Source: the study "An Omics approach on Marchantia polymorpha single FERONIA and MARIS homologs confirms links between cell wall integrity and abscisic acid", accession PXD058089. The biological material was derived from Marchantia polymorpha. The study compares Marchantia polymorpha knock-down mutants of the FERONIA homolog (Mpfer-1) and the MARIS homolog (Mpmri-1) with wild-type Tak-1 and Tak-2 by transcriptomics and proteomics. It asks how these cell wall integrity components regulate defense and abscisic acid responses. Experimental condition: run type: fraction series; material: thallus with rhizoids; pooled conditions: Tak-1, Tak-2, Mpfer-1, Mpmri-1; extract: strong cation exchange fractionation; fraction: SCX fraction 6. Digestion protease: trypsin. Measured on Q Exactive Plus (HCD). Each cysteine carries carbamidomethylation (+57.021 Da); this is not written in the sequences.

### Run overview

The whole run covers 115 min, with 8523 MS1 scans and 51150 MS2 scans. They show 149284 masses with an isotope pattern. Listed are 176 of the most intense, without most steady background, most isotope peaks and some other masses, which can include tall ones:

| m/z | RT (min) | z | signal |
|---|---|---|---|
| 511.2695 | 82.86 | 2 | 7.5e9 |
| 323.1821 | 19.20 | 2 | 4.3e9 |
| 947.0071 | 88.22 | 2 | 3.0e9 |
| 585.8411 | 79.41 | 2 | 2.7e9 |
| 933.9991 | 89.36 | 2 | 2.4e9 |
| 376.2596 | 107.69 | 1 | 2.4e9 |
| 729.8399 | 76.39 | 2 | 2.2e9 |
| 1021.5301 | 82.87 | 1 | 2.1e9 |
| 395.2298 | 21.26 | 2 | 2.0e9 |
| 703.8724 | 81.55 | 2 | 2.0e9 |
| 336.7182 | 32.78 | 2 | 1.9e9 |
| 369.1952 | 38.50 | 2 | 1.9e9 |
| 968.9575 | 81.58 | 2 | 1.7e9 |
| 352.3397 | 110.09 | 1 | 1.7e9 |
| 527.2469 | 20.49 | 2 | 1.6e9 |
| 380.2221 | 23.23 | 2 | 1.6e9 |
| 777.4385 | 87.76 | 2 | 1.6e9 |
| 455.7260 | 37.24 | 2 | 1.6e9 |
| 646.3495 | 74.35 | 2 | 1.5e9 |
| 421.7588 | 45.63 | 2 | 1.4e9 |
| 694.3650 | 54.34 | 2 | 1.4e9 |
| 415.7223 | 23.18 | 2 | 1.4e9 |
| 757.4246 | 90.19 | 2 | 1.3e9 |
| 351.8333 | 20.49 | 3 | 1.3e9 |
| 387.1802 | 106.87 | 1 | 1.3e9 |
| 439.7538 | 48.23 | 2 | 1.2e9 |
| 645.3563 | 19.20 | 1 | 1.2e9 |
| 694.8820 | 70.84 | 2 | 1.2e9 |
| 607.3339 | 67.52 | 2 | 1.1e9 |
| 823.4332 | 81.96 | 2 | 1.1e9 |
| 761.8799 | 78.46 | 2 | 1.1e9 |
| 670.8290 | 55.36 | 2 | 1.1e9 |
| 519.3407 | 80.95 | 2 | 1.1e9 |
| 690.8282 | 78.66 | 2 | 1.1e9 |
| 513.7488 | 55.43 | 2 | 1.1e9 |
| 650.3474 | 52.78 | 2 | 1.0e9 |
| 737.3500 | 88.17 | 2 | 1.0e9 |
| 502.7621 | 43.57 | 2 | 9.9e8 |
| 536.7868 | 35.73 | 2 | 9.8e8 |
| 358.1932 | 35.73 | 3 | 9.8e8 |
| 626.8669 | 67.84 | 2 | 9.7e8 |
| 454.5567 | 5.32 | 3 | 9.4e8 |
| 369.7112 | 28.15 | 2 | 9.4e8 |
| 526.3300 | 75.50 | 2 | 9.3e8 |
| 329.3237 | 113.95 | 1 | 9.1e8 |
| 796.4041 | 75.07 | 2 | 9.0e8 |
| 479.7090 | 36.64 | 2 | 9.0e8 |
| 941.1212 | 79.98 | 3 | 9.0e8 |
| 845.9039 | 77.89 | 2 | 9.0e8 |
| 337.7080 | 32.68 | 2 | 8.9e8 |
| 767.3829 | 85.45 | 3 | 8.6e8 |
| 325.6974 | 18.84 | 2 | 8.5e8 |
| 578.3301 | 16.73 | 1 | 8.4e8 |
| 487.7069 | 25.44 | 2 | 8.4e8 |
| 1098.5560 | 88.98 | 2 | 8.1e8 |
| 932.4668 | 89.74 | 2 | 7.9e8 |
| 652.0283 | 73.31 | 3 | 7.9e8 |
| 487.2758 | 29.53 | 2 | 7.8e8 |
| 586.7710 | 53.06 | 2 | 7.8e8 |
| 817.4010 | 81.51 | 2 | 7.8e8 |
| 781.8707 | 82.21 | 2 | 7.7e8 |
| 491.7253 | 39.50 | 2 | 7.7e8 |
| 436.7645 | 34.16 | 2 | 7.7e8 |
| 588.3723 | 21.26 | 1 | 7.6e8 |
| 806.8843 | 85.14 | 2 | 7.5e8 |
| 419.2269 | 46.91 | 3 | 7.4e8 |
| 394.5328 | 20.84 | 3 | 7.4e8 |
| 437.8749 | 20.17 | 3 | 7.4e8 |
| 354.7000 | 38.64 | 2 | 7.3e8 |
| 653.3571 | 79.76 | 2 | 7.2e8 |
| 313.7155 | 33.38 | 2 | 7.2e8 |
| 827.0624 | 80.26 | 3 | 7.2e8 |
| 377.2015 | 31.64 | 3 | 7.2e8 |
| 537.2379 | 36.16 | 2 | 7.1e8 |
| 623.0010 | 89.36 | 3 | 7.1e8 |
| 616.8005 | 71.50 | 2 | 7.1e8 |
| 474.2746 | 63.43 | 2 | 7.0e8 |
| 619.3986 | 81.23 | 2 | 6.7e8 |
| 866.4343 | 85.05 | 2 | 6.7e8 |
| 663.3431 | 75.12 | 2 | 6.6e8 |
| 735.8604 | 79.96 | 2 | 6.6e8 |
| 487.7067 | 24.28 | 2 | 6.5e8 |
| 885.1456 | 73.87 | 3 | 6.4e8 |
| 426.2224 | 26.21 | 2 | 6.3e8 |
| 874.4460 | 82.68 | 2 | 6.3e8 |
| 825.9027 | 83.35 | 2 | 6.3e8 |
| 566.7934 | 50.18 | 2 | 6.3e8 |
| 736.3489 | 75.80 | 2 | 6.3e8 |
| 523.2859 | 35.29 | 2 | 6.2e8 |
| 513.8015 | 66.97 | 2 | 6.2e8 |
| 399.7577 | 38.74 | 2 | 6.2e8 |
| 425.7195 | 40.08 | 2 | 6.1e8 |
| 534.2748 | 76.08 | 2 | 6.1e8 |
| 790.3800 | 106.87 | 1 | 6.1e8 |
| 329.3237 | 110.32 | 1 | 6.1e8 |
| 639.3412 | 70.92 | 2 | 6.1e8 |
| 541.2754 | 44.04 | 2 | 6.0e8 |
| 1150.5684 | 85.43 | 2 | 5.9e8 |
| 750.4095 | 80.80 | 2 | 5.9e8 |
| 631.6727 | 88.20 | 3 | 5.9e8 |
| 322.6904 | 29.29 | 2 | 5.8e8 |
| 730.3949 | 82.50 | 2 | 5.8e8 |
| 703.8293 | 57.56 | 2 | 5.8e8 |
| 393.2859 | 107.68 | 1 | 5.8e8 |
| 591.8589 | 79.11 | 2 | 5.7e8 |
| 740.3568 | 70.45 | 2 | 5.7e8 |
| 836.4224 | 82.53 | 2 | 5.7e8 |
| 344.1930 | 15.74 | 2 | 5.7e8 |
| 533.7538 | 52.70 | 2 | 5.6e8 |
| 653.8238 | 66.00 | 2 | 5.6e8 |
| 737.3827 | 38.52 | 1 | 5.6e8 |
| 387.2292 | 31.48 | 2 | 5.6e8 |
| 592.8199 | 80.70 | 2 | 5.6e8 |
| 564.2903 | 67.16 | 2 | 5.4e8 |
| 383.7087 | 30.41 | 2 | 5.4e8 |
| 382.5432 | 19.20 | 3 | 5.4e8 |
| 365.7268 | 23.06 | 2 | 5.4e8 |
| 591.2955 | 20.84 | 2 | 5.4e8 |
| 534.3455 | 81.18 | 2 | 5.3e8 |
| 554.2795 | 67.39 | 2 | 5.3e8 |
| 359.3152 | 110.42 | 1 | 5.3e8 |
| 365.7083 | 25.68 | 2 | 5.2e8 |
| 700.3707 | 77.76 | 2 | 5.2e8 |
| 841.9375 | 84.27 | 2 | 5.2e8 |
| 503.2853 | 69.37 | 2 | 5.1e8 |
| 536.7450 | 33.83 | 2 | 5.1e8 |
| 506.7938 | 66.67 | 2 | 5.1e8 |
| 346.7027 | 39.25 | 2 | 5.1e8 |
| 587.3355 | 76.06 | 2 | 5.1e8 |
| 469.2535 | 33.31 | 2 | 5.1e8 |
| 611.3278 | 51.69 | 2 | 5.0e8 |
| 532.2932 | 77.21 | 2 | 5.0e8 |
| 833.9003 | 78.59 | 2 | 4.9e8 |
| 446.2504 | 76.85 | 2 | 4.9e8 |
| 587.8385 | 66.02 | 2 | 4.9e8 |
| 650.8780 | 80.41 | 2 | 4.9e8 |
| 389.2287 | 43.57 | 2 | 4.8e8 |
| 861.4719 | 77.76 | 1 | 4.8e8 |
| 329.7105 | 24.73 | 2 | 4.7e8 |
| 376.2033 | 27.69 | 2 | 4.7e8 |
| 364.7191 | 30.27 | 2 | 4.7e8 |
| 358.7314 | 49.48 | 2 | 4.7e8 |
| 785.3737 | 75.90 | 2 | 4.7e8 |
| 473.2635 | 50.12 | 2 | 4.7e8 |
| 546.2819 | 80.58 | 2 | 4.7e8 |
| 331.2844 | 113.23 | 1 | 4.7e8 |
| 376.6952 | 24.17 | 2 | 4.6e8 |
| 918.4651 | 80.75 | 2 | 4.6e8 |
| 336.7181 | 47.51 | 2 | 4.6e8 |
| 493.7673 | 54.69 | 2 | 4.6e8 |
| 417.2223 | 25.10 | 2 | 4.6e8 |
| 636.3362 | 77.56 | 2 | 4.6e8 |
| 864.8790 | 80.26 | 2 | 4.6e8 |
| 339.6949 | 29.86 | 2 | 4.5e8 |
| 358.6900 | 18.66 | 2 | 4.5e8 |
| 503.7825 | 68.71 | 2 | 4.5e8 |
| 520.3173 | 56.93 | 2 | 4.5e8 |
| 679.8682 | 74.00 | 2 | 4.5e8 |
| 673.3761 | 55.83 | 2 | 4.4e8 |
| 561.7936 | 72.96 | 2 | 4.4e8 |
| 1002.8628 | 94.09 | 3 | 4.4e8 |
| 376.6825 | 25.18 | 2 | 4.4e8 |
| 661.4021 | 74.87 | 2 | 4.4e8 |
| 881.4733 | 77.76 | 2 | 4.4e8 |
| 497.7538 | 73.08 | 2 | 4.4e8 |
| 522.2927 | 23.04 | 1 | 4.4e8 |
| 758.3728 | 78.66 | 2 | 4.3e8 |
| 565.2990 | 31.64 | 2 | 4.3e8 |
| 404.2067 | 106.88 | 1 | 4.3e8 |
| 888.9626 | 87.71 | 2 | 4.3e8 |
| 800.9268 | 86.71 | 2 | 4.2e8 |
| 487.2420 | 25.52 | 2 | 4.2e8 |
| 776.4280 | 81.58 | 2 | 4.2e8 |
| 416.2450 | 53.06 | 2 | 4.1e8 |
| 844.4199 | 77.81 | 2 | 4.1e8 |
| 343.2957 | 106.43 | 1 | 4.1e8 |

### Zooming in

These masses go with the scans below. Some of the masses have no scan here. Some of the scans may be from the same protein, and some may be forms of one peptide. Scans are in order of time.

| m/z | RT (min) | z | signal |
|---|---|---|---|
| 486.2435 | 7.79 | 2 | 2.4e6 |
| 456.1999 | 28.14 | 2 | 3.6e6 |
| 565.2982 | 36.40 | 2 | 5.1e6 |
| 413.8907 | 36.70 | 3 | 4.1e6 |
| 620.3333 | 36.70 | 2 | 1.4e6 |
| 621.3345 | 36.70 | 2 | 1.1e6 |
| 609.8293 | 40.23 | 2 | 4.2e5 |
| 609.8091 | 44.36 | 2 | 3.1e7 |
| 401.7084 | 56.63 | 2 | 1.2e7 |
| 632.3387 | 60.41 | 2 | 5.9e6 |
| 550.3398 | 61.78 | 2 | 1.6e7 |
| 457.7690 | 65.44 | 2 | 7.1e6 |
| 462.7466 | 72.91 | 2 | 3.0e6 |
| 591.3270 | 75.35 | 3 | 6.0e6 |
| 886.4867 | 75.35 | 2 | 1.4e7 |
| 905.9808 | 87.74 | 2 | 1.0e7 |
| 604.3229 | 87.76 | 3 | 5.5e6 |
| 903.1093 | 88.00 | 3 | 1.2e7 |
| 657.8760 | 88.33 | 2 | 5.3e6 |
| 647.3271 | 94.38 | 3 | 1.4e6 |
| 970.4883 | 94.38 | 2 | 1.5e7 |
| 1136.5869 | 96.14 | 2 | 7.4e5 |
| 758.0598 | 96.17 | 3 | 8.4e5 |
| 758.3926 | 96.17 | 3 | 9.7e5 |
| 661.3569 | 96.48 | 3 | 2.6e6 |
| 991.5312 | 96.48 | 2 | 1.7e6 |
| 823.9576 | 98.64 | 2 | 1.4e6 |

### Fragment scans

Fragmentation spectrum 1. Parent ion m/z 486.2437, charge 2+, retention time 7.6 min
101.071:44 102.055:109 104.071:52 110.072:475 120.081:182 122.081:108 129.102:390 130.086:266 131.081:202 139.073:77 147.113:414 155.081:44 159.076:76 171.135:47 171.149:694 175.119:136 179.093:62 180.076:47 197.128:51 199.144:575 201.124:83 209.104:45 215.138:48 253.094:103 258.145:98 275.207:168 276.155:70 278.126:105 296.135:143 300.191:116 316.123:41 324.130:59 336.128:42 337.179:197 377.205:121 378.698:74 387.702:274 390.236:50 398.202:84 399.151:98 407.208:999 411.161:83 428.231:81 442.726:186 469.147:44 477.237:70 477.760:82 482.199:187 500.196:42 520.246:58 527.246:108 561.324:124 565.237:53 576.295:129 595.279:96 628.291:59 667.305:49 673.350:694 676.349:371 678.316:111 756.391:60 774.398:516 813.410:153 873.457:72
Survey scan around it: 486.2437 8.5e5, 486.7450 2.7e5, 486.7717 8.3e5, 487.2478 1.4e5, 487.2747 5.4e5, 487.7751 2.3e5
Peak labels: 407.208 is y7^2+, 110.072 is imm(H), 147.113 is y1, 129.102 is y1-H2O, 676.349 is y6, 130.086 is y1-NH3, 131.081 is a2, 482.199 is b5, 442.726 is y8^2+, 813.410 is y7, 296.135 is b3, 561.324 is y5, 377.205 is y3, 678.316 is b7-H2O, 102.055 is imm(E), 278.126 is b3-H2O, 253.094 is internal-HD, 258.145 is y2-H2O, 595.279 is b6, 398.202 is y7-H2O^2+, 411.161 is b4, 159.076 is b2, 477.237 is p-H2O^2+, 276.155 is y2, 324.130 is internal-AHD, 197.128 is internal-LT-H2O, 215.138 is internal-LT, 209.104 is internal-AH
Matches:
1) SAHDALTEK 0.99
From: TOG domain-containing protein (Mp_6g12110, A0AAF6BR48)

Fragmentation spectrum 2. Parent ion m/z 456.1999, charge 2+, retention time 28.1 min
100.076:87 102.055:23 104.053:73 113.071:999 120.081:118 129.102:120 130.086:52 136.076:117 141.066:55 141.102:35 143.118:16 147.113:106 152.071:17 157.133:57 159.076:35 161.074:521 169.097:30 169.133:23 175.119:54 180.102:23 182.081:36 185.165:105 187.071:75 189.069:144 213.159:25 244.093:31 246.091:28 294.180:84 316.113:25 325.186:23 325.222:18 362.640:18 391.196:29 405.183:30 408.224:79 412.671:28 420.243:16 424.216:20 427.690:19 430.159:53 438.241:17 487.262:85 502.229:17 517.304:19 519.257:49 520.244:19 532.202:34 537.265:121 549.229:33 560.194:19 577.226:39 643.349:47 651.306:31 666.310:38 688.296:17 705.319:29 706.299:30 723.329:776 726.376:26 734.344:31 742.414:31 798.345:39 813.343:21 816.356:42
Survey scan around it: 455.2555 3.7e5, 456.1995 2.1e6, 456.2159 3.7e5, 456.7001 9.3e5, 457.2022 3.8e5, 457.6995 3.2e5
Peak labels: 723.329 is y6, 161.074 is a2, 189.069 is b2, 537.265 is y4, 129.102 is y1-H2O, 120.081 is imm(F), 147.113 is y1, 294.180 is y2, 408.224 is y3, 187.071 is internal-GE, 104.053 is imm(M), 430.159 is internal-GEEN, 130.086 is y1-NH3, 519.257 is y4-H2O, 666.310 is y5, 159.076 is internal-GE-CO, 244.093 is internal-EN, 706.299 is y6-NH3, 391.196 is y3-NH3, 705.319 is y6-H2O, 246.091 is b3, 316.113 is internal-GEE, 102.055 is imm(E), 427.690 is y7^2+, 520.244 is y4-NH3
Matches:
1) GMGEENFK 0.99
From: TOG domain-containing protein (Mp_6g12110, A0AAF6BR48)

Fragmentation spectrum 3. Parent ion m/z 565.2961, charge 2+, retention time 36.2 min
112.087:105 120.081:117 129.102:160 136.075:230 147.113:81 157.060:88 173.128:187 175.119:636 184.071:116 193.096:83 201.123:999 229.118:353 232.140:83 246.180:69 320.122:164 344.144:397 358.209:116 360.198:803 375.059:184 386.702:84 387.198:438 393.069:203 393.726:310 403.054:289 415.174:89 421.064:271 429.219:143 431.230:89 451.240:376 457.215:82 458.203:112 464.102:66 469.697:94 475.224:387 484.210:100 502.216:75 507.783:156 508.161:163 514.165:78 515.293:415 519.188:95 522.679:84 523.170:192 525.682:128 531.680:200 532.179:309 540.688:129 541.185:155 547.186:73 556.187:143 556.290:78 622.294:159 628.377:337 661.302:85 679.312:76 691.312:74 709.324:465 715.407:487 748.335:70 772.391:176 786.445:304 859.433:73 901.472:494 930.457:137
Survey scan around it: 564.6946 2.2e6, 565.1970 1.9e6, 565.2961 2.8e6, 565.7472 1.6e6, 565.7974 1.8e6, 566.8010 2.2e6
Peak labels: 201.123 is a2, 175.119 is y1, 901.472 is y8, 715.407 is y6, 387.198 is y3, 515.293 is y4, 344.144 is b3, 451.240 is y8^2+, 229.118 is b2, 628.377 is y5, 393.726 is y7^2+, 786.445 is y7, 507.783 is y9^2+, 358.209 is y6^2+, 112.087 is imm(R-NH3), 556.290 is p-H2O^2+, 502.216 is b5
Matches:
1) DLDASIKPDR 0.99
From: TOG domain-containing protein (Mp_6g12110, A0AAF6BR48)

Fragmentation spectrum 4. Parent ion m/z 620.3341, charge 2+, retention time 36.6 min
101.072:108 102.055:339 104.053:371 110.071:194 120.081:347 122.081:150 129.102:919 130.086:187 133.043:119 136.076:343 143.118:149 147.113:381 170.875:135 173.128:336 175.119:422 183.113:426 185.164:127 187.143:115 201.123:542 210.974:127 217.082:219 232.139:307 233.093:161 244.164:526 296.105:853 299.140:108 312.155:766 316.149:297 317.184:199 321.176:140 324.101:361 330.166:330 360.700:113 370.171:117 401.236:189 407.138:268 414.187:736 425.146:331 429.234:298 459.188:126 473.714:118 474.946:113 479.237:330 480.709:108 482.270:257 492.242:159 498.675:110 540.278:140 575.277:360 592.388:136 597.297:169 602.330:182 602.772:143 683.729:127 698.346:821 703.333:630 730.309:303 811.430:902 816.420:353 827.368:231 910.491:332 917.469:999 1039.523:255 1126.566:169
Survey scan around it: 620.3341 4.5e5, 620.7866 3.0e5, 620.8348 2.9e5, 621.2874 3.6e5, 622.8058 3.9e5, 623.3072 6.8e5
Peak labels: 129.102 is y1-H2O, 811.430 is y7, 698.346 is y6, 312.155 is b3-H2O, 201.123 is b2, 244.164 is y2, 183.113 is b2-H2O, 147.113 is y1, 102.055 is imm(E), 173.128 is a2, 910.491 is y8, 330.166 is b3, 429.234 is b4, 316.149 is internal-SEV, 482.270 is y4, 110.071 is imm(H), 401.236 is a4, 130.086 is y1-NH3, 597.297 is y5, 1126.566 is y10
Matches:
1) LSEVLTDTHPK 0.99
From: TOG domain-containing protein (Mp_6g12110, A0AAF6BR48)

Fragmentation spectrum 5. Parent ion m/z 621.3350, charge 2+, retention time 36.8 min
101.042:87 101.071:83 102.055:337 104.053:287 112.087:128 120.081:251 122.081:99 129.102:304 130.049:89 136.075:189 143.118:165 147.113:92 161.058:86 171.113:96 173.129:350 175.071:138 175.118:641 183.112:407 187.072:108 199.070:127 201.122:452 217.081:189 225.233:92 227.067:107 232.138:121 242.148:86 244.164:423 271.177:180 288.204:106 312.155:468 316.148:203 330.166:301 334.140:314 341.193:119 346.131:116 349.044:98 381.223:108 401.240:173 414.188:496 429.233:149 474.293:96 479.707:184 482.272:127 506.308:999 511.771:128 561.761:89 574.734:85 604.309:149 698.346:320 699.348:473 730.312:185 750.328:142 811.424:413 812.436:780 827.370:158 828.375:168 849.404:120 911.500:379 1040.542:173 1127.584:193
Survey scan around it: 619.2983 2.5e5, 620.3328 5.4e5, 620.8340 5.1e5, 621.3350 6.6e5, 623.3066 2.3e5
Peak labels: 699.348 is y6 M+1, 312.155 is b3-H2O, 201.122 is b2, 244.164 is y2, 811.424 is y7, 183.112 is b2-H2O, 173.129 is a2, 102.055 is imm(E), 698.346 is y6, 129.102 is y1-H2O, 330.166 is b3, 316.148 is internal-SEV, 401.240 is a4, 429.233 is b4, 482.272 is y4, 381.223 is y3, 147.113 is y1
Matches:
1) LSEVLTDTHPK picked at isotope +2 0.99
From: TOG domain-containing protein (Mp_6g12110, A0AAF6BR48)

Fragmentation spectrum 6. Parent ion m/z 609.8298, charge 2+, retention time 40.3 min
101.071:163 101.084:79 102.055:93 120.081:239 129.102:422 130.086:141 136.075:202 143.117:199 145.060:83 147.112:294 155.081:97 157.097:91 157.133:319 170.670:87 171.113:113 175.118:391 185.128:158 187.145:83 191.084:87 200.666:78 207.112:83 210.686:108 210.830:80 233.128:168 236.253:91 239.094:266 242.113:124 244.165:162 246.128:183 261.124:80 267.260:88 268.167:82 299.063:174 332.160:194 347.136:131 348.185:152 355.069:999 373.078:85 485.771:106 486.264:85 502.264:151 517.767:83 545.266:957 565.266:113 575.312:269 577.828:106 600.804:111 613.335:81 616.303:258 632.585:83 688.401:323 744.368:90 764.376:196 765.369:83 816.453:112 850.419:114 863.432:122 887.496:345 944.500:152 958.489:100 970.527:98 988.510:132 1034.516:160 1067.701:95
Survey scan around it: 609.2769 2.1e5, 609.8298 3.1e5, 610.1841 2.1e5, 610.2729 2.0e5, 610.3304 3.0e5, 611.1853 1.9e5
Peak labels: 129.102 is y1-H2O, 887.496 is y9, 688.401 is y7, 157.133 is a2, 147.112 is y1, 575.312 is y6, 332.160 is b3, 101.071 is imm(Q), 1034.516 is y10, 185.128 is b2, 130.086 is y1-NH3, 347.136 is internal-M[Oxidation]AQ, 816.453 is y8, 577.828 is p-CH4SO^2+, 485.771 is y10-CH4SO^2+, 970.527 is y10-CH4SO, 517.767 is y10^2+, 268.167 is b3-CH4SO
Matches:
1) AIM[Oxidation]AQLSGQGVK 0.99
From: TOG domain-containing protein (Mp_6g12110, A0AAF6BR48)

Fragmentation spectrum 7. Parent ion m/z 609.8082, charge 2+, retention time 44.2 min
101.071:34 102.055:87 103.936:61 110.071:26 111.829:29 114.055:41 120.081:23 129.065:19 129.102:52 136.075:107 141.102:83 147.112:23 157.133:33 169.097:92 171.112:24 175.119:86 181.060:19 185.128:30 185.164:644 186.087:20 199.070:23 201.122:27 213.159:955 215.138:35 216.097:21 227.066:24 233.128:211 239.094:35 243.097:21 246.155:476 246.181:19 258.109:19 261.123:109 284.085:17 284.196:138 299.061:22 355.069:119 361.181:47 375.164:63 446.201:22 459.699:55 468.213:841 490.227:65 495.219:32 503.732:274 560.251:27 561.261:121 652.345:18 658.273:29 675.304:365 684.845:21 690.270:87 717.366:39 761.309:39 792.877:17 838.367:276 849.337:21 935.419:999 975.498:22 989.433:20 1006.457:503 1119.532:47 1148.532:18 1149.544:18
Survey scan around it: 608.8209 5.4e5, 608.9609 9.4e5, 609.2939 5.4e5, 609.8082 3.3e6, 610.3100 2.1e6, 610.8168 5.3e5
Peak labels: 935.419 is y8, 213.159 is b2, 468.213 is y8^2+, 185.164 is a2, 1006.457 is y9, 246.155 is y2, 675.304 is y6, 838.367 is y7, 503.732 is y9^2+, 233.128 is internal-PY-CO, 284.196 is b3, 561.261 is y5, 261.123 is internal-PY, 136.075 is imm(Y), 169.097 is internal-AP, 102.055 is imm(E), 690.270 is internal-PYNAED, 175.119 is y1, 141.102 is internal-AP-CO, 490.227 is y4, 375.164 is internal-PYN, 459.699 is y8-NH3^2+, 361.181 is y3, 1119.532 is y10, 157.133 is internal-LA-CO, 495.219 is y9-NH3^2+, 185.128 is internal-LA, 658.273 is y6-NH3, 446.201 is internal-APYN, 186.087 is internal-NA, 989.433 is y9-NH3
Matches:
1) VLAPYNAEDAR 0.99
From: Pyruvate dehydrogenase E1 component subunit beta (AXG93_2528s1540, A0A176WNQ3)

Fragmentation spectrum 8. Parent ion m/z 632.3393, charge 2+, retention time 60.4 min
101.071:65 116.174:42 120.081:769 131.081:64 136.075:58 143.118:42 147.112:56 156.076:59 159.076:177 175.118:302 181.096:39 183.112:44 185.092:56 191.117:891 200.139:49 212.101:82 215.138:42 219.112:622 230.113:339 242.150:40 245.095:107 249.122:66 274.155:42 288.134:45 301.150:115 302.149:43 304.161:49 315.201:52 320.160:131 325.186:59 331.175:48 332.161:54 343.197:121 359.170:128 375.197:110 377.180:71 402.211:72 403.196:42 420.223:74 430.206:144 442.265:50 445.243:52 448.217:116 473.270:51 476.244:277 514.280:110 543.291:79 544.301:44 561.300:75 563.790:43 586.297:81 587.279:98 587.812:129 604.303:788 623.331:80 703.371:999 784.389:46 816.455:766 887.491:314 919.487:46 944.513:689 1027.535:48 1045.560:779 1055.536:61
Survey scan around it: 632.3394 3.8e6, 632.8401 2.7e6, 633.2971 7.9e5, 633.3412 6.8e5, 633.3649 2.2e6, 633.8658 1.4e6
Peak labels: 703.371 is y6, 191.117 is a2, 604.303 is y5, 1045.560 is y10, 120.081 is imm(F), 816.455 is y7, 944.513 is y9, 219.112 is b2, 230.113 is internal-QT, 887.491 is y8, 175.118 is y1, 476.244 is y4, 159.076 is internal-TG, 430.206 is b5-H2O, 320.160 is b3, 587.812 is y11-H2O^2+, 359.170 is b4-H2O, 343.197 is internal-TGAL, 448.217 is b5, 301.150 is internal-QTA, 375.197 is y3, 514.280 is y10-H2O^2+, 587.279 is y5-NH3, 212.101 is internal-QT-H2O, 586.297 is y5-H2O, 623.331 is p-H2O^2+, 543.291 is b6-H2O, 561.300 is b6, 420.223 is a5, 377.180 is b4, 249.122 is internal-FT, 101.071 is imm(Q), 131.081 is internal-TG-CO, 442.265 is internal-LVQT, 304.161 is y2, 302.149 is b3-H2O, 242.150 is internal-GAL
Matches:
1) AFTGALVQTAER 0.99
From: TOG domain-containing protein (Mp_6g12110, A0AAF6BR48)

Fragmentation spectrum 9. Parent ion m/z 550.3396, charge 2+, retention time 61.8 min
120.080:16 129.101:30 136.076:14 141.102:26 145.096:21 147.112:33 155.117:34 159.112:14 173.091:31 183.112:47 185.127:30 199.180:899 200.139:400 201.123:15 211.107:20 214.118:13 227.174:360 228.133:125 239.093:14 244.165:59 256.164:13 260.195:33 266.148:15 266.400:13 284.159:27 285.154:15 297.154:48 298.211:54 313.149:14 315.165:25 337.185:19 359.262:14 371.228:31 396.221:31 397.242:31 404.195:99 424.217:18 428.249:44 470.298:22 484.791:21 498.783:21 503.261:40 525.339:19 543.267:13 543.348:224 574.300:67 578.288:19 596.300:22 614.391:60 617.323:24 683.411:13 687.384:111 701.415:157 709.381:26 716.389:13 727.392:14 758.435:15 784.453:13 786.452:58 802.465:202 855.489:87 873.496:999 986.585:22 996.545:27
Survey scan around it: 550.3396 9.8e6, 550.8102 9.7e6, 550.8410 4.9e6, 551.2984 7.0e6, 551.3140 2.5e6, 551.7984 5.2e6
Peak labels: 873.496 is y9, 199.180 is a2, 227.174 is b2, 543.348 is y5, 802.465 is y8, 701.415 is y7, 855.489 is y9-H2O, 614.391 is y6, 298.211 is b3, 428.249 is y9-H2O^2+, 147.112 is y1, 260.195 is y2, 397.242 is internal-PSVL, 173.091 is internal-AT, 185.127 is internal-IA, 129.101 is y1-H2O, 284.159 is internal-PSV, 986.585 is y10, 484.791 is y10-H2O^2+, 145.096 is internal-AT-CO, 525.339 is y5-H2O, 266.148 is internal-PSV-H2O, 359.262 is y3, 784.453 is y8-H2O, 683.411 is y7-H2O
Matches:
1) LIATSAPSVLK 0.99
From: TOG domain-containing protein (Mp_6g12110, A0AAF6BR48)
Another precursor seems to contribute: NISVIAVCPK [z=2] - 228.133 is b2, 244.165 is y2, 315.165 is b3, 404.195 is y3, 503.261 is y4, 574.300 is y5, 687.384 is y6, 786.452 is y7

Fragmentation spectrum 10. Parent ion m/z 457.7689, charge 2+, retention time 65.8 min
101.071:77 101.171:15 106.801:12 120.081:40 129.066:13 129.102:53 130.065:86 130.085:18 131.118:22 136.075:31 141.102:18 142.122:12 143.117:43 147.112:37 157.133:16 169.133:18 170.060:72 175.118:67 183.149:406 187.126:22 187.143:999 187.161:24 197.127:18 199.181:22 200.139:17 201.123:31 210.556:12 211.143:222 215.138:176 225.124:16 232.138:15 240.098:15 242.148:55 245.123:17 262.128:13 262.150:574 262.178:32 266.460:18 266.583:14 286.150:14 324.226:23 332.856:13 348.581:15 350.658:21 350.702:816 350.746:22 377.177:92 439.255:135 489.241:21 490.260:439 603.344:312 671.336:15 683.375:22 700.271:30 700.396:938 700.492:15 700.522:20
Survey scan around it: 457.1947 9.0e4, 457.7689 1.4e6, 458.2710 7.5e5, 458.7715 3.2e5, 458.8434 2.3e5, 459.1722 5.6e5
Peak labels: 187.143 is a2, 700.396 is y6, 350.702 is y6^2+, 262.150 is y2, 490.260 is y4, 183.149 is internal-LP-CO, 603.344 is y5, 211.143 is internal-LP, 215.138 is b2, 439.255 is internal-PLLD, 377.177 is y3, 175.118 is y1, 324.226 is internal-LPL, 683.375 is y6-NH3, 197.127 is b2-H2O, 245.123 is y2-NH3
Matches:
1) TLPLLDSR 0.99
From: TOG domain-containing protein (Mp_6g12110, A0AAF6BR48)

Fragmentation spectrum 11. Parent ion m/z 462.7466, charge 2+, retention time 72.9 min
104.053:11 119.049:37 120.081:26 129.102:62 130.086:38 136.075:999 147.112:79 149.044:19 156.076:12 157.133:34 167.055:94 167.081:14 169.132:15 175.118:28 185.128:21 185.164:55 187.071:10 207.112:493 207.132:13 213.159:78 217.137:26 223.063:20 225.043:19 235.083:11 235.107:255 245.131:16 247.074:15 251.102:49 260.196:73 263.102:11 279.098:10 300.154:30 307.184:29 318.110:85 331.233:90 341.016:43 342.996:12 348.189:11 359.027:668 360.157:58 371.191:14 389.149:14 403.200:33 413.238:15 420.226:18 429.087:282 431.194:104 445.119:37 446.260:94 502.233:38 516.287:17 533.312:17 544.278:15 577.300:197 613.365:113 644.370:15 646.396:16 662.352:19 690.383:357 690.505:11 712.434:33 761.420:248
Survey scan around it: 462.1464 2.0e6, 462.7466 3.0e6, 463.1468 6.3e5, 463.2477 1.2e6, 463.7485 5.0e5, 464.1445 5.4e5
Peak labels: 136.075 is imm(Y), 207.112 is a2, 690.383 is y6, 235.107 is b2, 761.420 is y7, 577.300 is y5, 431.194 is internal-AIMD, 446.260 is y4, 331.233 is y3, 318.110 is internal-MDA, 147.112 is y1, 260.196 is y2, 129.102 is y1-H2O, 360.157 is internal-IMD, 130.086 is y1-NH3, 157.133 is internal-AI-CO, 300.154 is internal-DAL, 217.137 is internal-IM-CO, 185.128 is internal-AI, 245.131 is internal-IM, 247.074 is internal-MD, 104.053 is imm(M), 348.189 is b3, 187.071 is internal-DA
Matches:
1) YAIMDALK 0.99
From: TOG domain-containing protein (Mp_6g12110, A0AAF6BR48)

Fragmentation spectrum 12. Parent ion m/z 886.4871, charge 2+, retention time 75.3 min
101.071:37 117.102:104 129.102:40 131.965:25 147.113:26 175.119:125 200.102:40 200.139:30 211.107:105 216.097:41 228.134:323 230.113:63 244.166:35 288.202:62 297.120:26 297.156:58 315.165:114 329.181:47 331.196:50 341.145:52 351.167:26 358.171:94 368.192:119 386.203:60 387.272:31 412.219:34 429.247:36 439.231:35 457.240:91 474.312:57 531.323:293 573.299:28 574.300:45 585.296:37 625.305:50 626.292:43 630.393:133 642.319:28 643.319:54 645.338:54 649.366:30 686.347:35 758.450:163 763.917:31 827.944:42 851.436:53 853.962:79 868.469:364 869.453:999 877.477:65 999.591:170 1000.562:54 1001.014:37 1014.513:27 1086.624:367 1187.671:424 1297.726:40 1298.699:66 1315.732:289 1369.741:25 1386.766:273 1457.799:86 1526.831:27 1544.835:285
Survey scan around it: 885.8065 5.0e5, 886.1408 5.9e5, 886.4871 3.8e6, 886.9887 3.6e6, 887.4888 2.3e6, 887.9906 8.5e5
Peak labels: 1187.671 is y11, 1086.624 is y10, 228.134 is b2, 531.323 is y5, 1315.732 is y12, 1544.835 is y15, 1386.766 is y13, 999.591 is y9, 758.450 is y7, 630.393 is y6, 175.119 is y1, 368.192 is b4-H2O, 315.165 is b3, 211.107 is b2-NH3, 358.171 is internal-QSAA, 457.240 is b5, 1457.799 is y14, 1298.699 is y12-NH3, 877.477 is p-H2O^2+, 230.113 is internal-QT, 288.202 is y2, 386.203 is b4, 297.156 is b3-H2O, 329.181 is internal-SLQ, 827.944 is y16-H2O^2+, 216.097 is internal-QS, 1297.726 is y12-H2O, 200.102 is internal-AQ, 101.071 is imm(Q), 585.296 is b6, 429.247 is a5, 439.231 is b5-H2O, 686.347 is b7, 387.272 is y3, 763.917 is y15-H2O^2+, 649.366 is y12-H2O^2+, 200.139 is a2, 1014.513 is b10, 1526.831 is y15-H2O, 1369.741 is y13-NH3
Matches:
1) VQSAAQTSLQQVGSVIR 0.99
From: TOG domain-containing protein (Mp_6g12110, A0AAF6BR48)

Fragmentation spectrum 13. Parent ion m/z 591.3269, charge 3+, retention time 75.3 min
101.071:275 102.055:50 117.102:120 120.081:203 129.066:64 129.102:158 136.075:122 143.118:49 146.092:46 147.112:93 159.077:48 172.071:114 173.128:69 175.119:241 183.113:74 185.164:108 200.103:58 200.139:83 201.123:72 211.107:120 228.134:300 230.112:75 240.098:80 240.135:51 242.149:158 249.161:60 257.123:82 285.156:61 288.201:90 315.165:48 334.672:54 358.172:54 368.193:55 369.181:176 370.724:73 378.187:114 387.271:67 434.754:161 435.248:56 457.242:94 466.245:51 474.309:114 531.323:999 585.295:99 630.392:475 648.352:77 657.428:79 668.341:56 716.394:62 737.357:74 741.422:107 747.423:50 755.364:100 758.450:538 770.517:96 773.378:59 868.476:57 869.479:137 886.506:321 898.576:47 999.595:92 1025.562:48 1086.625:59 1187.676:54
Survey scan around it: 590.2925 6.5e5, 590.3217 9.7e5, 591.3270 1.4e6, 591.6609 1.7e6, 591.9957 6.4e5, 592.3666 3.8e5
Same neutral mass as scan 12, at another charge and at about the same time. The peaks in common include that scan's y2, y3, y5, y6, y7, y9, y10 and y11.
Peak labels: 531.323 is y5, 758.450 is y7, 630.392 is y6, 886.506 is y8, 228.134 is b2, 101.071 is imm(Q), 175.119 is y1, 369.181 is b4-NH3, 434.754 is y8-H2O^2+, 242.149 is internal-LQ, 869.479 is y8-NH3, 211.107 is b2-NH3, 741.422 is y7-NH3, 755.364 is b8-H2O, 585.295 is b6, 457.242 is b5, 999.595 is y9, 288.201 is y2, 200.139 is a2, 257.123 is internal-QQ, 230.112 is internal-QT, 183.113 is internal-SL-H2O, 370.724 is y7-H2O^2+, 201.123 is internal-SL, 173.128 is internal-SL-CO, 387.271 is y3, 285.156 is internal-QVG, 773.378 is b8, 1086.625 is y10, 200.103 is internal-AQ, 435.248 is y8-NH3^2+, 668.341 is b7-H2O, 368.193 is b4-H2O, 358.172 is internal-QSAA, 1187.676 is y11, 315.165 is b3, 159.077 is internal-SA
Matches:
1) VQSAAQTSLQQVGSVIR 0.99
From: TOG domain-containing protein (Mp_6g12110, A0AAF6BR48)

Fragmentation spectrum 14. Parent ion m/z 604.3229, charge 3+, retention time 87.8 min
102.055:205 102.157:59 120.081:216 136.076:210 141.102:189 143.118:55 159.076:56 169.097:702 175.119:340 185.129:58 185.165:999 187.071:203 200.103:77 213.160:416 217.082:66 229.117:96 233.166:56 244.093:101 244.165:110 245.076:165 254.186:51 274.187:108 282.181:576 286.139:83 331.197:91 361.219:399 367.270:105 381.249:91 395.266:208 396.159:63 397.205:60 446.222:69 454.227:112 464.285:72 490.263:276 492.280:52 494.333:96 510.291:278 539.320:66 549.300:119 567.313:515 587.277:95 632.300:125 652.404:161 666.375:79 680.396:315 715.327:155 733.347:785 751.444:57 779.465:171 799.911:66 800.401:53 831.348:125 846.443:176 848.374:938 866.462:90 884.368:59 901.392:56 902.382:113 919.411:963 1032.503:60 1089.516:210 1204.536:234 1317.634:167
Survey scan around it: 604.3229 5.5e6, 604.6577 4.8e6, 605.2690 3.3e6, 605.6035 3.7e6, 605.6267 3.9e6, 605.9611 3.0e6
Peak labels: 185.165 is a2, 919.411 is y8, 848.374 is y7, 733.347 is y6, 169.097 is internal-PA, 282.181 is internal-LPA, 567.313 is internal-PAILDG, 213.160 is b2, 361.219 is y3, 175.119 is y1, 510.291 is internal-PAILD, 490.263 is y4, 1204.536 is y11, 1089.516 is y10, 395.266 is internal-LPAI, 102.055 is imm(E), 187.071 is internal-AD, 141.102 is internal-PA-CO, 779.465 is b8, 1317.634 is y12, 245.076 is internal-DE, 831.348 is y7-NH3, 902.382 is y8-NH3, 274.187 is y2, 244.093 is internal-EN, 494.333 is b5, 229.117 is internal-LD, 587.277 is y5-NH3, 381.249 is b4, 286.139 is internal-LDG, 217.082 is internal-ES, 799.911 is y15^2+, 1032.503 is y9, 185.129 is internal-AI, 159.076 is internal-AD-CO, 901.392 is y8-H2O
Matches:
1) VLPAILDGLADENESVR 0.99
From: TOG domain-containing protein (Mp_6g12110, A0AAF6BR48)

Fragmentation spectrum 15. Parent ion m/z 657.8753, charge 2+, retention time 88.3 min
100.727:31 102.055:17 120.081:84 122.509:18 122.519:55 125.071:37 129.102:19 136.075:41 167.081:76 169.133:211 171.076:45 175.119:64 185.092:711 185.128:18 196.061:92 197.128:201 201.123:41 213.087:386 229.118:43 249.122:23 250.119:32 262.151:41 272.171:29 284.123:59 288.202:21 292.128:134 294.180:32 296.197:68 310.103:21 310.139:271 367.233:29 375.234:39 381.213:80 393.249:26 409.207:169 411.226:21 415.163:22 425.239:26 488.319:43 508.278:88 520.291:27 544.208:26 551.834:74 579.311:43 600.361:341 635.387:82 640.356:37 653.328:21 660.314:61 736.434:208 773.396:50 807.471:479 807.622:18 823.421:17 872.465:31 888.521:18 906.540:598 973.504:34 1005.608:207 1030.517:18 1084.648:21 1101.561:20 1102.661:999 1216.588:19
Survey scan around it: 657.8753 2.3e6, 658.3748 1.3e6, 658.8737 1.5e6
Peak labels: 1102.661 is y10, 185.092 is a2, 906.540 is y8, 807.471 is y7, 213.087 is b2, 600.361 is y11^2+, 310.139 is b3, 169.133 is internal-PV-CO, 736.434 is y6, 1005.608 is y9, 197.128 is internal-PV, 409.207 is b4, 292.128 is b3-H2O, 508.278 is b5, 120.081 is imm(F), 635.387 is y5, 381.213 is a4, 551.834 is y10^2+, 296.197 is internal-PVV, 175.119 is y1, 488.319 is y4, 579.311 is b6, 201.123 is internal-IS, 262.151 is y2, 375.234 is y3, 294.180 is internal-PPV, 367.233 is internal-PVVA, 393.249 is internal-PPVV, 249.122 is internal-TF, 1084.648 is y10-H2O, 888.521 is y8-H2O
Matches:
1) DPPVVATFLISR 0.99
From: TOG domain-containing protein (Mp_6g12110, A0AAF6BR48)

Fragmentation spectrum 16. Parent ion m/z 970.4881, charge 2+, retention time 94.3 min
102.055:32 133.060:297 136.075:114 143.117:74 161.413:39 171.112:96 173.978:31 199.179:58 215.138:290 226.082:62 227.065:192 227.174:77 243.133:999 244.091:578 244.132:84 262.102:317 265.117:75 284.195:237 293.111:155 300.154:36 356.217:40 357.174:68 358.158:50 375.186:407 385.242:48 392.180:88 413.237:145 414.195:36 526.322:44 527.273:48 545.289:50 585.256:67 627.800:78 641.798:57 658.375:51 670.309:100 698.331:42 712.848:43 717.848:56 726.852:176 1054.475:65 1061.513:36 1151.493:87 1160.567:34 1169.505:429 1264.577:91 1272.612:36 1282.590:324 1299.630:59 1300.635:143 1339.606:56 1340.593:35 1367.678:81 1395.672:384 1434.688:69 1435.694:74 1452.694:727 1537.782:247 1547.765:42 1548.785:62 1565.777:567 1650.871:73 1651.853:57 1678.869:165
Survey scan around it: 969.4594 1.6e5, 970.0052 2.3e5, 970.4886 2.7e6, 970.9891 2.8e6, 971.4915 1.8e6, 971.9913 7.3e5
Peak labels: 243.133 is internal-LE, 1452.694 is b12, 244.091 is y2-H2O, 1565.777 is b13, 1169.505 is b9, 375.186 is y3, 1395.672 is b11, 1282.590 is b10, 262.102 is y2, 133.060 is y1, 215.138 is internal-LE-CO, 1537.782 is a13, 284.195 is internal-ILG, 726.852 is b12^2+, 1678.869 is b14, 293.111 is b2, 413.237 is internal-GILE, 136.075 is imm(Y), 171.112 is internal-LG, 1264.577 is b10-H2O, 392.180 is b3, 1151.493 is b9-H2O, 1367.678 is a11, 227.174 is internal-IL, 265.117 is a2, 1435.694 is y12, 143.117 is internal-LG-CO, 1650.871 is a14, 1434.688 is b12-H2O, 357.174 is y3-H2O, 585.256 is b9^2+, 1054.475 is b8, 1548.785 is y13, 199.179 is internal-IL-CO, 641.798 is b10^2+, 717.848 is b12-H2O^2+, 658.375 is y6, 545.289 is y5, 358.158 is y3-NH3, 1547.765 is b13-H2O, 356.217 is internal-ILE, 102.055 is a1
Matches:
1) EYVLYRDDDILGILEN 0.99
From: Protein groES (AXG93_3016s1000, A0A176WBN8)

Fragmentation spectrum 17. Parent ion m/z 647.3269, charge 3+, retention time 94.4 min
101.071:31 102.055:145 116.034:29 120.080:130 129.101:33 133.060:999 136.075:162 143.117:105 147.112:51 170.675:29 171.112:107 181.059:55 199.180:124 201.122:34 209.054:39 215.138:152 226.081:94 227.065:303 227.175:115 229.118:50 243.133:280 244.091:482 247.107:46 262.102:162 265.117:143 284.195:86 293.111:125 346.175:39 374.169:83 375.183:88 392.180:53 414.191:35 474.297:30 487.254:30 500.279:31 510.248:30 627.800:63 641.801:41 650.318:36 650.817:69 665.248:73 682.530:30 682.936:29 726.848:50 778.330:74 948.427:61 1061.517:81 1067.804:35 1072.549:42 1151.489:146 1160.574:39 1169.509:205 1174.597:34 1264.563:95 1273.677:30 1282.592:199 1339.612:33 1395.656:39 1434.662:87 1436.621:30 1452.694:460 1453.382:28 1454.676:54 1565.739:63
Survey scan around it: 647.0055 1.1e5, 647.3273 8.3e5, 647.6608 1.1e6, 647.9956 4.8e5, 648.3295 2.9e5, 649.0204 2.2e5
Same neutral mass as scan 16, at another charge and at about the same time. Shared peaks include that scan's b10, b10^2+, b11, b12, b12^2+, y1, y2 and y3.
Peak labels: 133.060 is y1, 244.091 is y2-H2O, 1452.694 is b12, 243.133 is internal-LE, 1169.509 is b9, 1282.592 is b10, 262.102 is y2, 136.075 is imm(Y), 215.138 is internal-LE-CO, 1151.489 is b9-H2O, 102.055 is a1, 265.117 is a2, 293.111 is b2, 199.180 is internal-IL-CO, 227.175 is internal-IL, 171.112 is internal-LG, 143.117 is internal-LG-CO, 1264.563 is b10-H2O, 375.183 is y3, 1434.662 is b12-H2O, 284.195 is internal-ILG, 374.169 is b3-H2O, 392.180 is b3, 229.118 is internal-DI, 726.848 is b12^2+, 641.801 is b10^2+, 1395.656 is b11, 650.318 is b5-H2O, 201.122 is internal-DI-CO, 487.254 is b4-H2O, 116.034 is y1-NH3
Matches:
1) EYVLYRDDDILGILEN 0.99
From: Protein groES (AXG93_3016s1000, A0A176WBN8)

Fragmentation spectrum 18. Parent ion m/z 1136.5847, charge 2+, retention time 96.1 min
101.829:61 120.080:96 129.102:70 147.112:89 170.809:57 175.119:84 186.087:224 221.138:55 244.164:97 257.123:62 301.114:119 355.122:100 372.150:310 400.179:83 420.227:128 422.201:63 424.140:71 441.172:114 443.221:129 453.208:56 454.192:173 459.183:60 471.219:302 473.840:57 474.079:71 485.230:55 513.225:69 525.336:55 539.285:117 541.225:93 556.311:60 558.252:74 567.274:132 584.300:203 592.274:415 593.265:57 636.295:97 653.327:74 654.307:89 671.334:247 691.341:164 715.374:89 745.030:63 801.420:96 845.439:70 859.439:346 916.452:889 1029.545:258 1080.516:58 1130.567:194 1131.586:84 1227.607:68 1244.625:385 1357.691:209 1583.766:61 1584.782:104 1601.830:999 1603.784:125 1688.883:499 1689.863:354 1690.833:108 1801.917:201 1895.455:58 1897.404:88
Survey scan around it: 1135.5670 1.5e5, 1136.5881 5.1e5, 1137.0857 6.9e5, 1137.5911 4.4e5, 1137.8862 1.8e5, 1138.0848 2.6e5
Peak labels: 1601.830 is y15, 916.452 is y9, 592.274 is y5, 1244.625 is y12, 859.439 is y8, 372.150 is b4, 471.219 is b5, 1029.545 is y10, 671.334 is b7, 186.087 is b2, 584.300 is b6, 454.192 is b5-NH3, 691.341 is y6, 567.274 is b6-NH3, 443.221 is a5, 420.227 is y3, 301.114 is internal-NAD, 355.122 is b4-NH3, 801.420 is y15^2+, 120.080 is imm(F), 654.307 is b7-NH3, 147.112 is y1, 400.179 is internal-NADV, 653.327 is b7-H2O, 129.102 is y1-H2O, 1227.607 is y12-NH3, 257.123 is b3, 453.208 is b5-H2O
Matches:
1) ANADVLSPFLNTLGPAVGDCLK 0.98
From: TOG domain-containing protein (Mp_6g12110, A0AAF6BR48)

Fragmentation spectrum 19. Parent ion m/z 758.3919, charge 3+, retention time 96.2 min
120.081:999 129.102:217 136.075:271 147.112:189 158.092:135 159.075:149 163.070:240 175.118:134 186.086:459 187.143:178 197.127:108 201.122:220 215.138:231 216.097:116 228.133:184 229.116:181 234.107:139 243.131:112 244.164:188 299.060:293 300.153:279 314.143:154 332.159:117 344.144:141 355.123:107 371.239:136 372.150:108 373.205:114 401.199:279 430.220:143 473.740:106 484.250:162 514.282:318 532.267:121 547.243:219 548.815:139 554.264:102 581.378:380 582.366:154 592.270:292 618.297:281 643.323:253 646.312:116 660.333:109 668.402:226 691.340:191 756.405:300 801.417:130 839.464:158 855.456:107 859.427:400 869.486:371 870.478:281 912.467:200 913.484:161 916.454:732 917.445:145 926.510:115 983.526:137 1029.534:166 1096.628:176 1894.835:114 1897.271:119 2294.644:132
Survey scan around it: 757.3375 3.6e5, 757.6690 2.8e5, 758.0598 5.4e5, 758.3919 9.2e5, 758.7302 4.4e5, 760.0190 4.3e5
Peak labels: 120.081 is imm(F), 916.454 is y9, 186.086 is b2, 859.427 is y8, 592.270 is y5, 129.102 is y1-H2O, 691.340 is y6, 147.112 is y1, 228.133 is internal-AVG, 1029.534 is y10, 430.220 is y8^2+, 158.092 is a2, 801.417 is y15^2+, 332.159 is internal-SPF, 372.150 is b4, 355.123 is b4-NH3
Matches:
1) ANADVLSPFLNTLGPAVGDCLK picked at isotope +1 0.90
From: TOG domain-containing protein (Mp_6g12110, A0AAF6BR48)

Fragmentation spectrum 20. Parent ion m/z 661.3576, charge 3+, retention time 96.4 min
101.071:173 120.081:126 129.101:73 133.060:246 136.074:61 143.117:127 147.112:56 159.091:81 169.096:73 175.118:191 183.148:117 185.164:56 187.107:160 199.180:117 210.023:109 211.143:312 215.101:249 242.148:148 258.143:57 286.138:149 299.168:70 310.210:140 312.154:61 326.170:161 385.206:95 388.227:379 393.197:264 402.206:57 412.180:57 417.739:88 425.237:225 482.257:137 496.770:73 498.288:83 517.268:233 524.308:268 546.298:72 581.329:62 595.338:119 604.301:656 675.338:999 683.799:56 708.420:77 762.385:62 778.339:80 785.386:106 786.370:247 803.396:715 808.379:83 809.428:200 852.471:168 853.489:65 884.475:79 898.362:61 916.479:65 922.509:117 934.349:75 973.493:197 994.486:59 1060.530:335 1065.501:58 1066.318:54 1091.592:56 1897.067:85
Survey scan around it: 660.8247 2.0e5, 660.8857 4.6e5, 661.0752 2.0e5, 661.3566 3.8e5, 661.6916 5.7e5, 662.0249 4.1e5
Peak labels: 675.338 is y7, 803.396 is y8, 604.301 is y6, 388.227 is y4, 1060.530 is y11, 211.143 is internal-PL, 524.308 is b5, 393.197 is y8-H2O^2+, 215.101 is b2, 786.370 is y8-NH3, 517.268 is y5, 425.237 is b4, 809.428 is b8, 973.493 is y10, 175.118 is y1, 101.071 is imm(Q), 326.170 is internal-DPL, 187.107 is a2, 286.138 is internal-GDL, 242.148 is internal-LQ, 310.210 is internal-PLV, 482.257 is internal-PLVGD, 595.338 is internal-PLVGDL, 922.509 is b9, 183.148 is internal-PL-CO, 785.386 is y8-H2O, 385.206 is internal-LVGD, 884.475 is y18^2+, 299.168 is internal-GLQ, 916.479 is y9, 581.329 is b6, 312.154 is b3, 258.143 is internal-LSG, 402.206 is y8^2+
Matches:
1) VDPLVGDLLSGLQASEGGVR 0.99
From: TOG domain-containing protein (Mp_6g12110, A0AAF6BR48)

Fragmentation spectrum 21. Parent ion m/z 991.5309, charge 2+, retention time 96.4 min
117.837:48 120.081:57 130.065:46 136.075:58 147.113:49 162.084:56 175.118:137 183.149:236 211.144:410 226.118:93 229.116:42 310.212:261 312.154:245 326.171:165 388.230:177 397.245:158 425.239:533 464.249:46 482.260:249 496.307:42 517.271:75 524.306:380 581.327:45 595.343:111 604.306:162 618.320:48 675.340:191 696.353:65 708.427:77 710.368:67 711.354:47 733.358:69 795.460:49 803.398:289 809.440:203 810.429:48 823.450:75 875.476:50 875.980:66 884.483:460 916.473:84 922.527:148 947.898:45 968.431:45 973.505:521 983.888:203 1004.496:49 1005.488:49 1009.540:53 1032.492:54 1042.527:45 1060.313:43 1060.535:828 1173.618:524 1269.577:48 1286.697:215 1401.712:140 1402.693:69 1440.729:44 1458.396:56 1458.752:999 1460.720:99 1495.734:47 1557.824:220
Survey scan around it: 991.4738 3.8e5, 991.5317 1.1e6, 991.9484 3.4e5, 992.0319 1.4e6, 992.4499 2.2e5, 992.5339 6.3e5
Same neutral mass as scan 20, in a different charge state and at about the same time. Recurring here: that scan's y5, y6, y7, y8, y9, y10, y11 and y18^2+.
Peak labels: 1458.752 is y15, 1060.535 is y11, 425.239 is b4, 1173.618 is y12, 973.505 is y10, 884.483 is y18^2+, 211.144 is internal-PL, 524.306 is b5, 803.398 is y8, 310.212 is internal-PLV, 482.260 is internal-PLVGD, 312.154 is b3, 183.149 is internal-PL-CO, 1557.824 is y16, 1286.697 is y13, 809.440 is b8, 675.340 is y7, 388.230 is y4, 326.171 is internal-DPL, 604.306 is y6, 397.245 is a4, 922.527 is b9, 175.118 is y1, 595.343 is internal-PLVGDL, 916.473 is y9, 517.271 is y5, 875.980 is y18-H2O^2+ M+1, 696.353 is b7, 875.476 is y18-H2O^2+, 1042.527 is y11-H2O, 581.327 is b6, 1440.729 is y15-H2O, 229.116 is internal-DL
Matches:
1) VDPLVGDLLSGLQASEGGVR 0.99
From: TOG domain-containing protein (Mp_6g12110, A0AAF6BR48)

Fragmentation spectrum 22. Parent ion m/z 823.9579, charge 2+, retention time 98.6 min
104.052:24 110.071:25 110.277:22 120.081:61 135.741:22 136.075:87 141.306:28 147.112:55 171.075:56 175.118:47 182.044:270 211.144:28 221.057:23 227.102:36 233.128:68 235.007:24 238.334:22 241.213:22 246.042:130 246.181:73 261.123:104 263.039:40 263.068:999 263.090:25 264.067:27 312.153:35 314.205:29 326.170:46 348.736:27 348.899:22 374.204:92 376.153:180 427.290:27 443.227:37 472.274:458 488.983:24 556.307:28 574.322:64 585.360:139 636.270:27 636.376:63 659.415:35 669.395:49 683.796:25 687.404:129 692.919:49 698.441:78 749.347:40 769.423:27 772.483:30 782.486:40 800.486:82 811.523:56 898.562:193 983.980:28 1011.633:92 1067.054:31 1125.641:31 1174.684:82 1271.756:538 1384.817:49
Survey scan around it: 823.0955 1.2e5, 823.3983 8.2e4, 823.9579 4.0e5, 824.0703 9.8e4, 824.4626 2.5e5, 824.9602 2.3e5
Peak labels: 263.068 is b2, 1271.756 is y11, 472.274 is y4, 898.562 is y8, 376.153 is b3, 585.360 is y5, 687.404 is internal-PYLSLL, 261.123 is internal-PY, 1011.633 is y9, 374.204 is internal-LPY, 136.075 is imm(Y), 698.441 is y6, 246.181 is y2, 233.128 is internal-PY-CO, 574.322 is internal-PYLSL, 636.376 is y11^2+, 811.523 is y7, 147.112 is y1, 692.919 is y12^2+, 326.170 is internal-PEV, 749.347 is b6, 227.102 is internal-PE, 312.153 is b3-CH4SO, 314.205 is internal-LSL, 211.144 is internal-LP, 636.270 is b5, 427.290 is internal-LSLL, 104.052 is imm(M)
Matches:
1) DM[Oxidation]LPYLSLLLPEVK 0.99
From: TOG domain-containing protein (Mp_6g12110, A0AAF6BR48)

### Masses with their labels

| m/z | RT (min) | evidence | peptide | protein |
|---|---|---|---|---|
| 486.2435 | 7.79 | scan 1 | SAHDALTEK | TOG domain-containing protein (A0AAF6BR48) |
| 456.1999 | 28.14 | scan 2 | GMGEENFK | TOG domain-containing protein (A0AAF6BR48) |
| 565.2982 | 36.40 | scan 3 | DLDASIKPDR | TOG domain-containing protein (A0AAF6BR48) |
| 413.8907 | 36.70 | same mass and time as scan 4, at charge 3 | LSEVLTDTHPK | TOG domain-containing protein (A0AAF6BR48) |
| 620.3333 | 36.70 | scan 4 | LSEVLTDTHPK | TOG domain-containing protein (A0AAF6BR48) |
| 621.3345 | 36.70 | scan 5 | LSEVLTDTHPK picked at isotope +2 | TOG domain-containing protein (A0AAF6BR48) |
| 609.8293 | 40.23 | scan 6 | AIM[Oxidation]AQLSGQGVK | TOG domain-containing protein (A0AAF6BR48) |
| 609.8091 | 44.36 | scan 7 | VLAPYNAEDAR | Pyruvate dehydrogenase E1 component subunit beta (A0A176WNQ3) |
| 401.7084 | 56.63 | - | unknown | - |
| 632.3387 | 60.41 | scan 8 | AFTGALVQTAER | TOG domain-containing protein (A0AAF6BR48) |
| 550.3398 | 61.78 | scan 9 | LIATSAPSVLK | TOG domain-containing protein (A0AAF6BR48) |
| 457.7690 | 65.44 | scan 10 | TLPLLDSR | TOG domain-containing protein (A0AAF6BR48) |
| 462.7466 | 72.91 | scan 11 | YAIMDALK | TOG domain-containing protein (A0AAF6BR48) |
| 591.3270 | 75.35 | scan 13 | VQSAAQTSLQQVGSVIR | TOG domain-containing protein (A0AAF6BR48) |
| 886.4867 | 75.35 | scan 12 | VQSAAQTSLQQVGSVIR | TOG domain-containing protein (A0AAF6BR48) |
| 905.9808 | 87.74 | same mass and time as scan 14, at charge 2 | VLPAILDGLADENESVR | TOG domain-containing protein (A0AAF6BR48) |
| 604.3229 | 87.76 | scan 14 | VLPAILDGLADENESVR | TOG domain-containing protein (A0AAF6BR48) |
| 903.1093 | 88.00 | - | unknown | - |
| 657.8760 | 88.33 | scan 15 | DPPVVATFLISR | TOG domain-containing protein (A0AAF6BR48) |
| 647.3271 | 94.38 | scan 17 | EYVLYRDDDILGILEN | Protein groES (A0A176WBN8) |
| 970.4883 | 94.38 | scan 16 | EYVLYRDDDILGILEN | Protein groES (A0A176WBN8) |
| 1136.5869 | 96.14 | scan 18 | ANADVLSPFLNTLGPAVGDCLK | TOG domain-containing protein (A0AAF6BR48) |
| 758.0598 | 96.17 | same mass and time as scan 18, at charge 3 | ANADVLSPFLNTLGPAVGDCLK | TOG domain-containing protein (A0AAF6BR48) |
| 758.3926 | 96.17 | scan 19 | ANADVLSPFLNTLGPAVGDCLK picked at isotope +1 | TOG domain-containing protein (A0AAF6BR48) |
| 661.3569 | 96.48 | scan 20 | VDPLVGDLLSGLQASEGGVR | TOG domain-containing protein (A0AAF6BR48) |
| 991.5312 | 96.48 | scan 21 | VDPLVGDLLSGLQASEGGVR | TOG domain-containing protein (A0AAF6BR48) |
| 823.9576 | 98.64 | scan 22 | DM[Oxidation]LPYLSLLLPEVK | TOG domain-containing protein (A0AAF6BR48) |

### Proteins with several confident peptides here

- Scans 1, 2, 3, 4, 5, 6, 8, 9, 10, 11, 12, 13, 14, 15, 18, 19, 20, 21 and 22: 15 peptides of TOG domain-containing protein (Mp_6g12110, A0AAF6BR48). These scans cover residues 85-96, 746-754, 899-906, 940-960, 1218-1229, 1383-1390, 1452-1463, 1510-1537, 1618-1631, 1655-1662, 1744-1760, 2352-2371 and 2548-2569 of its 2631 residues.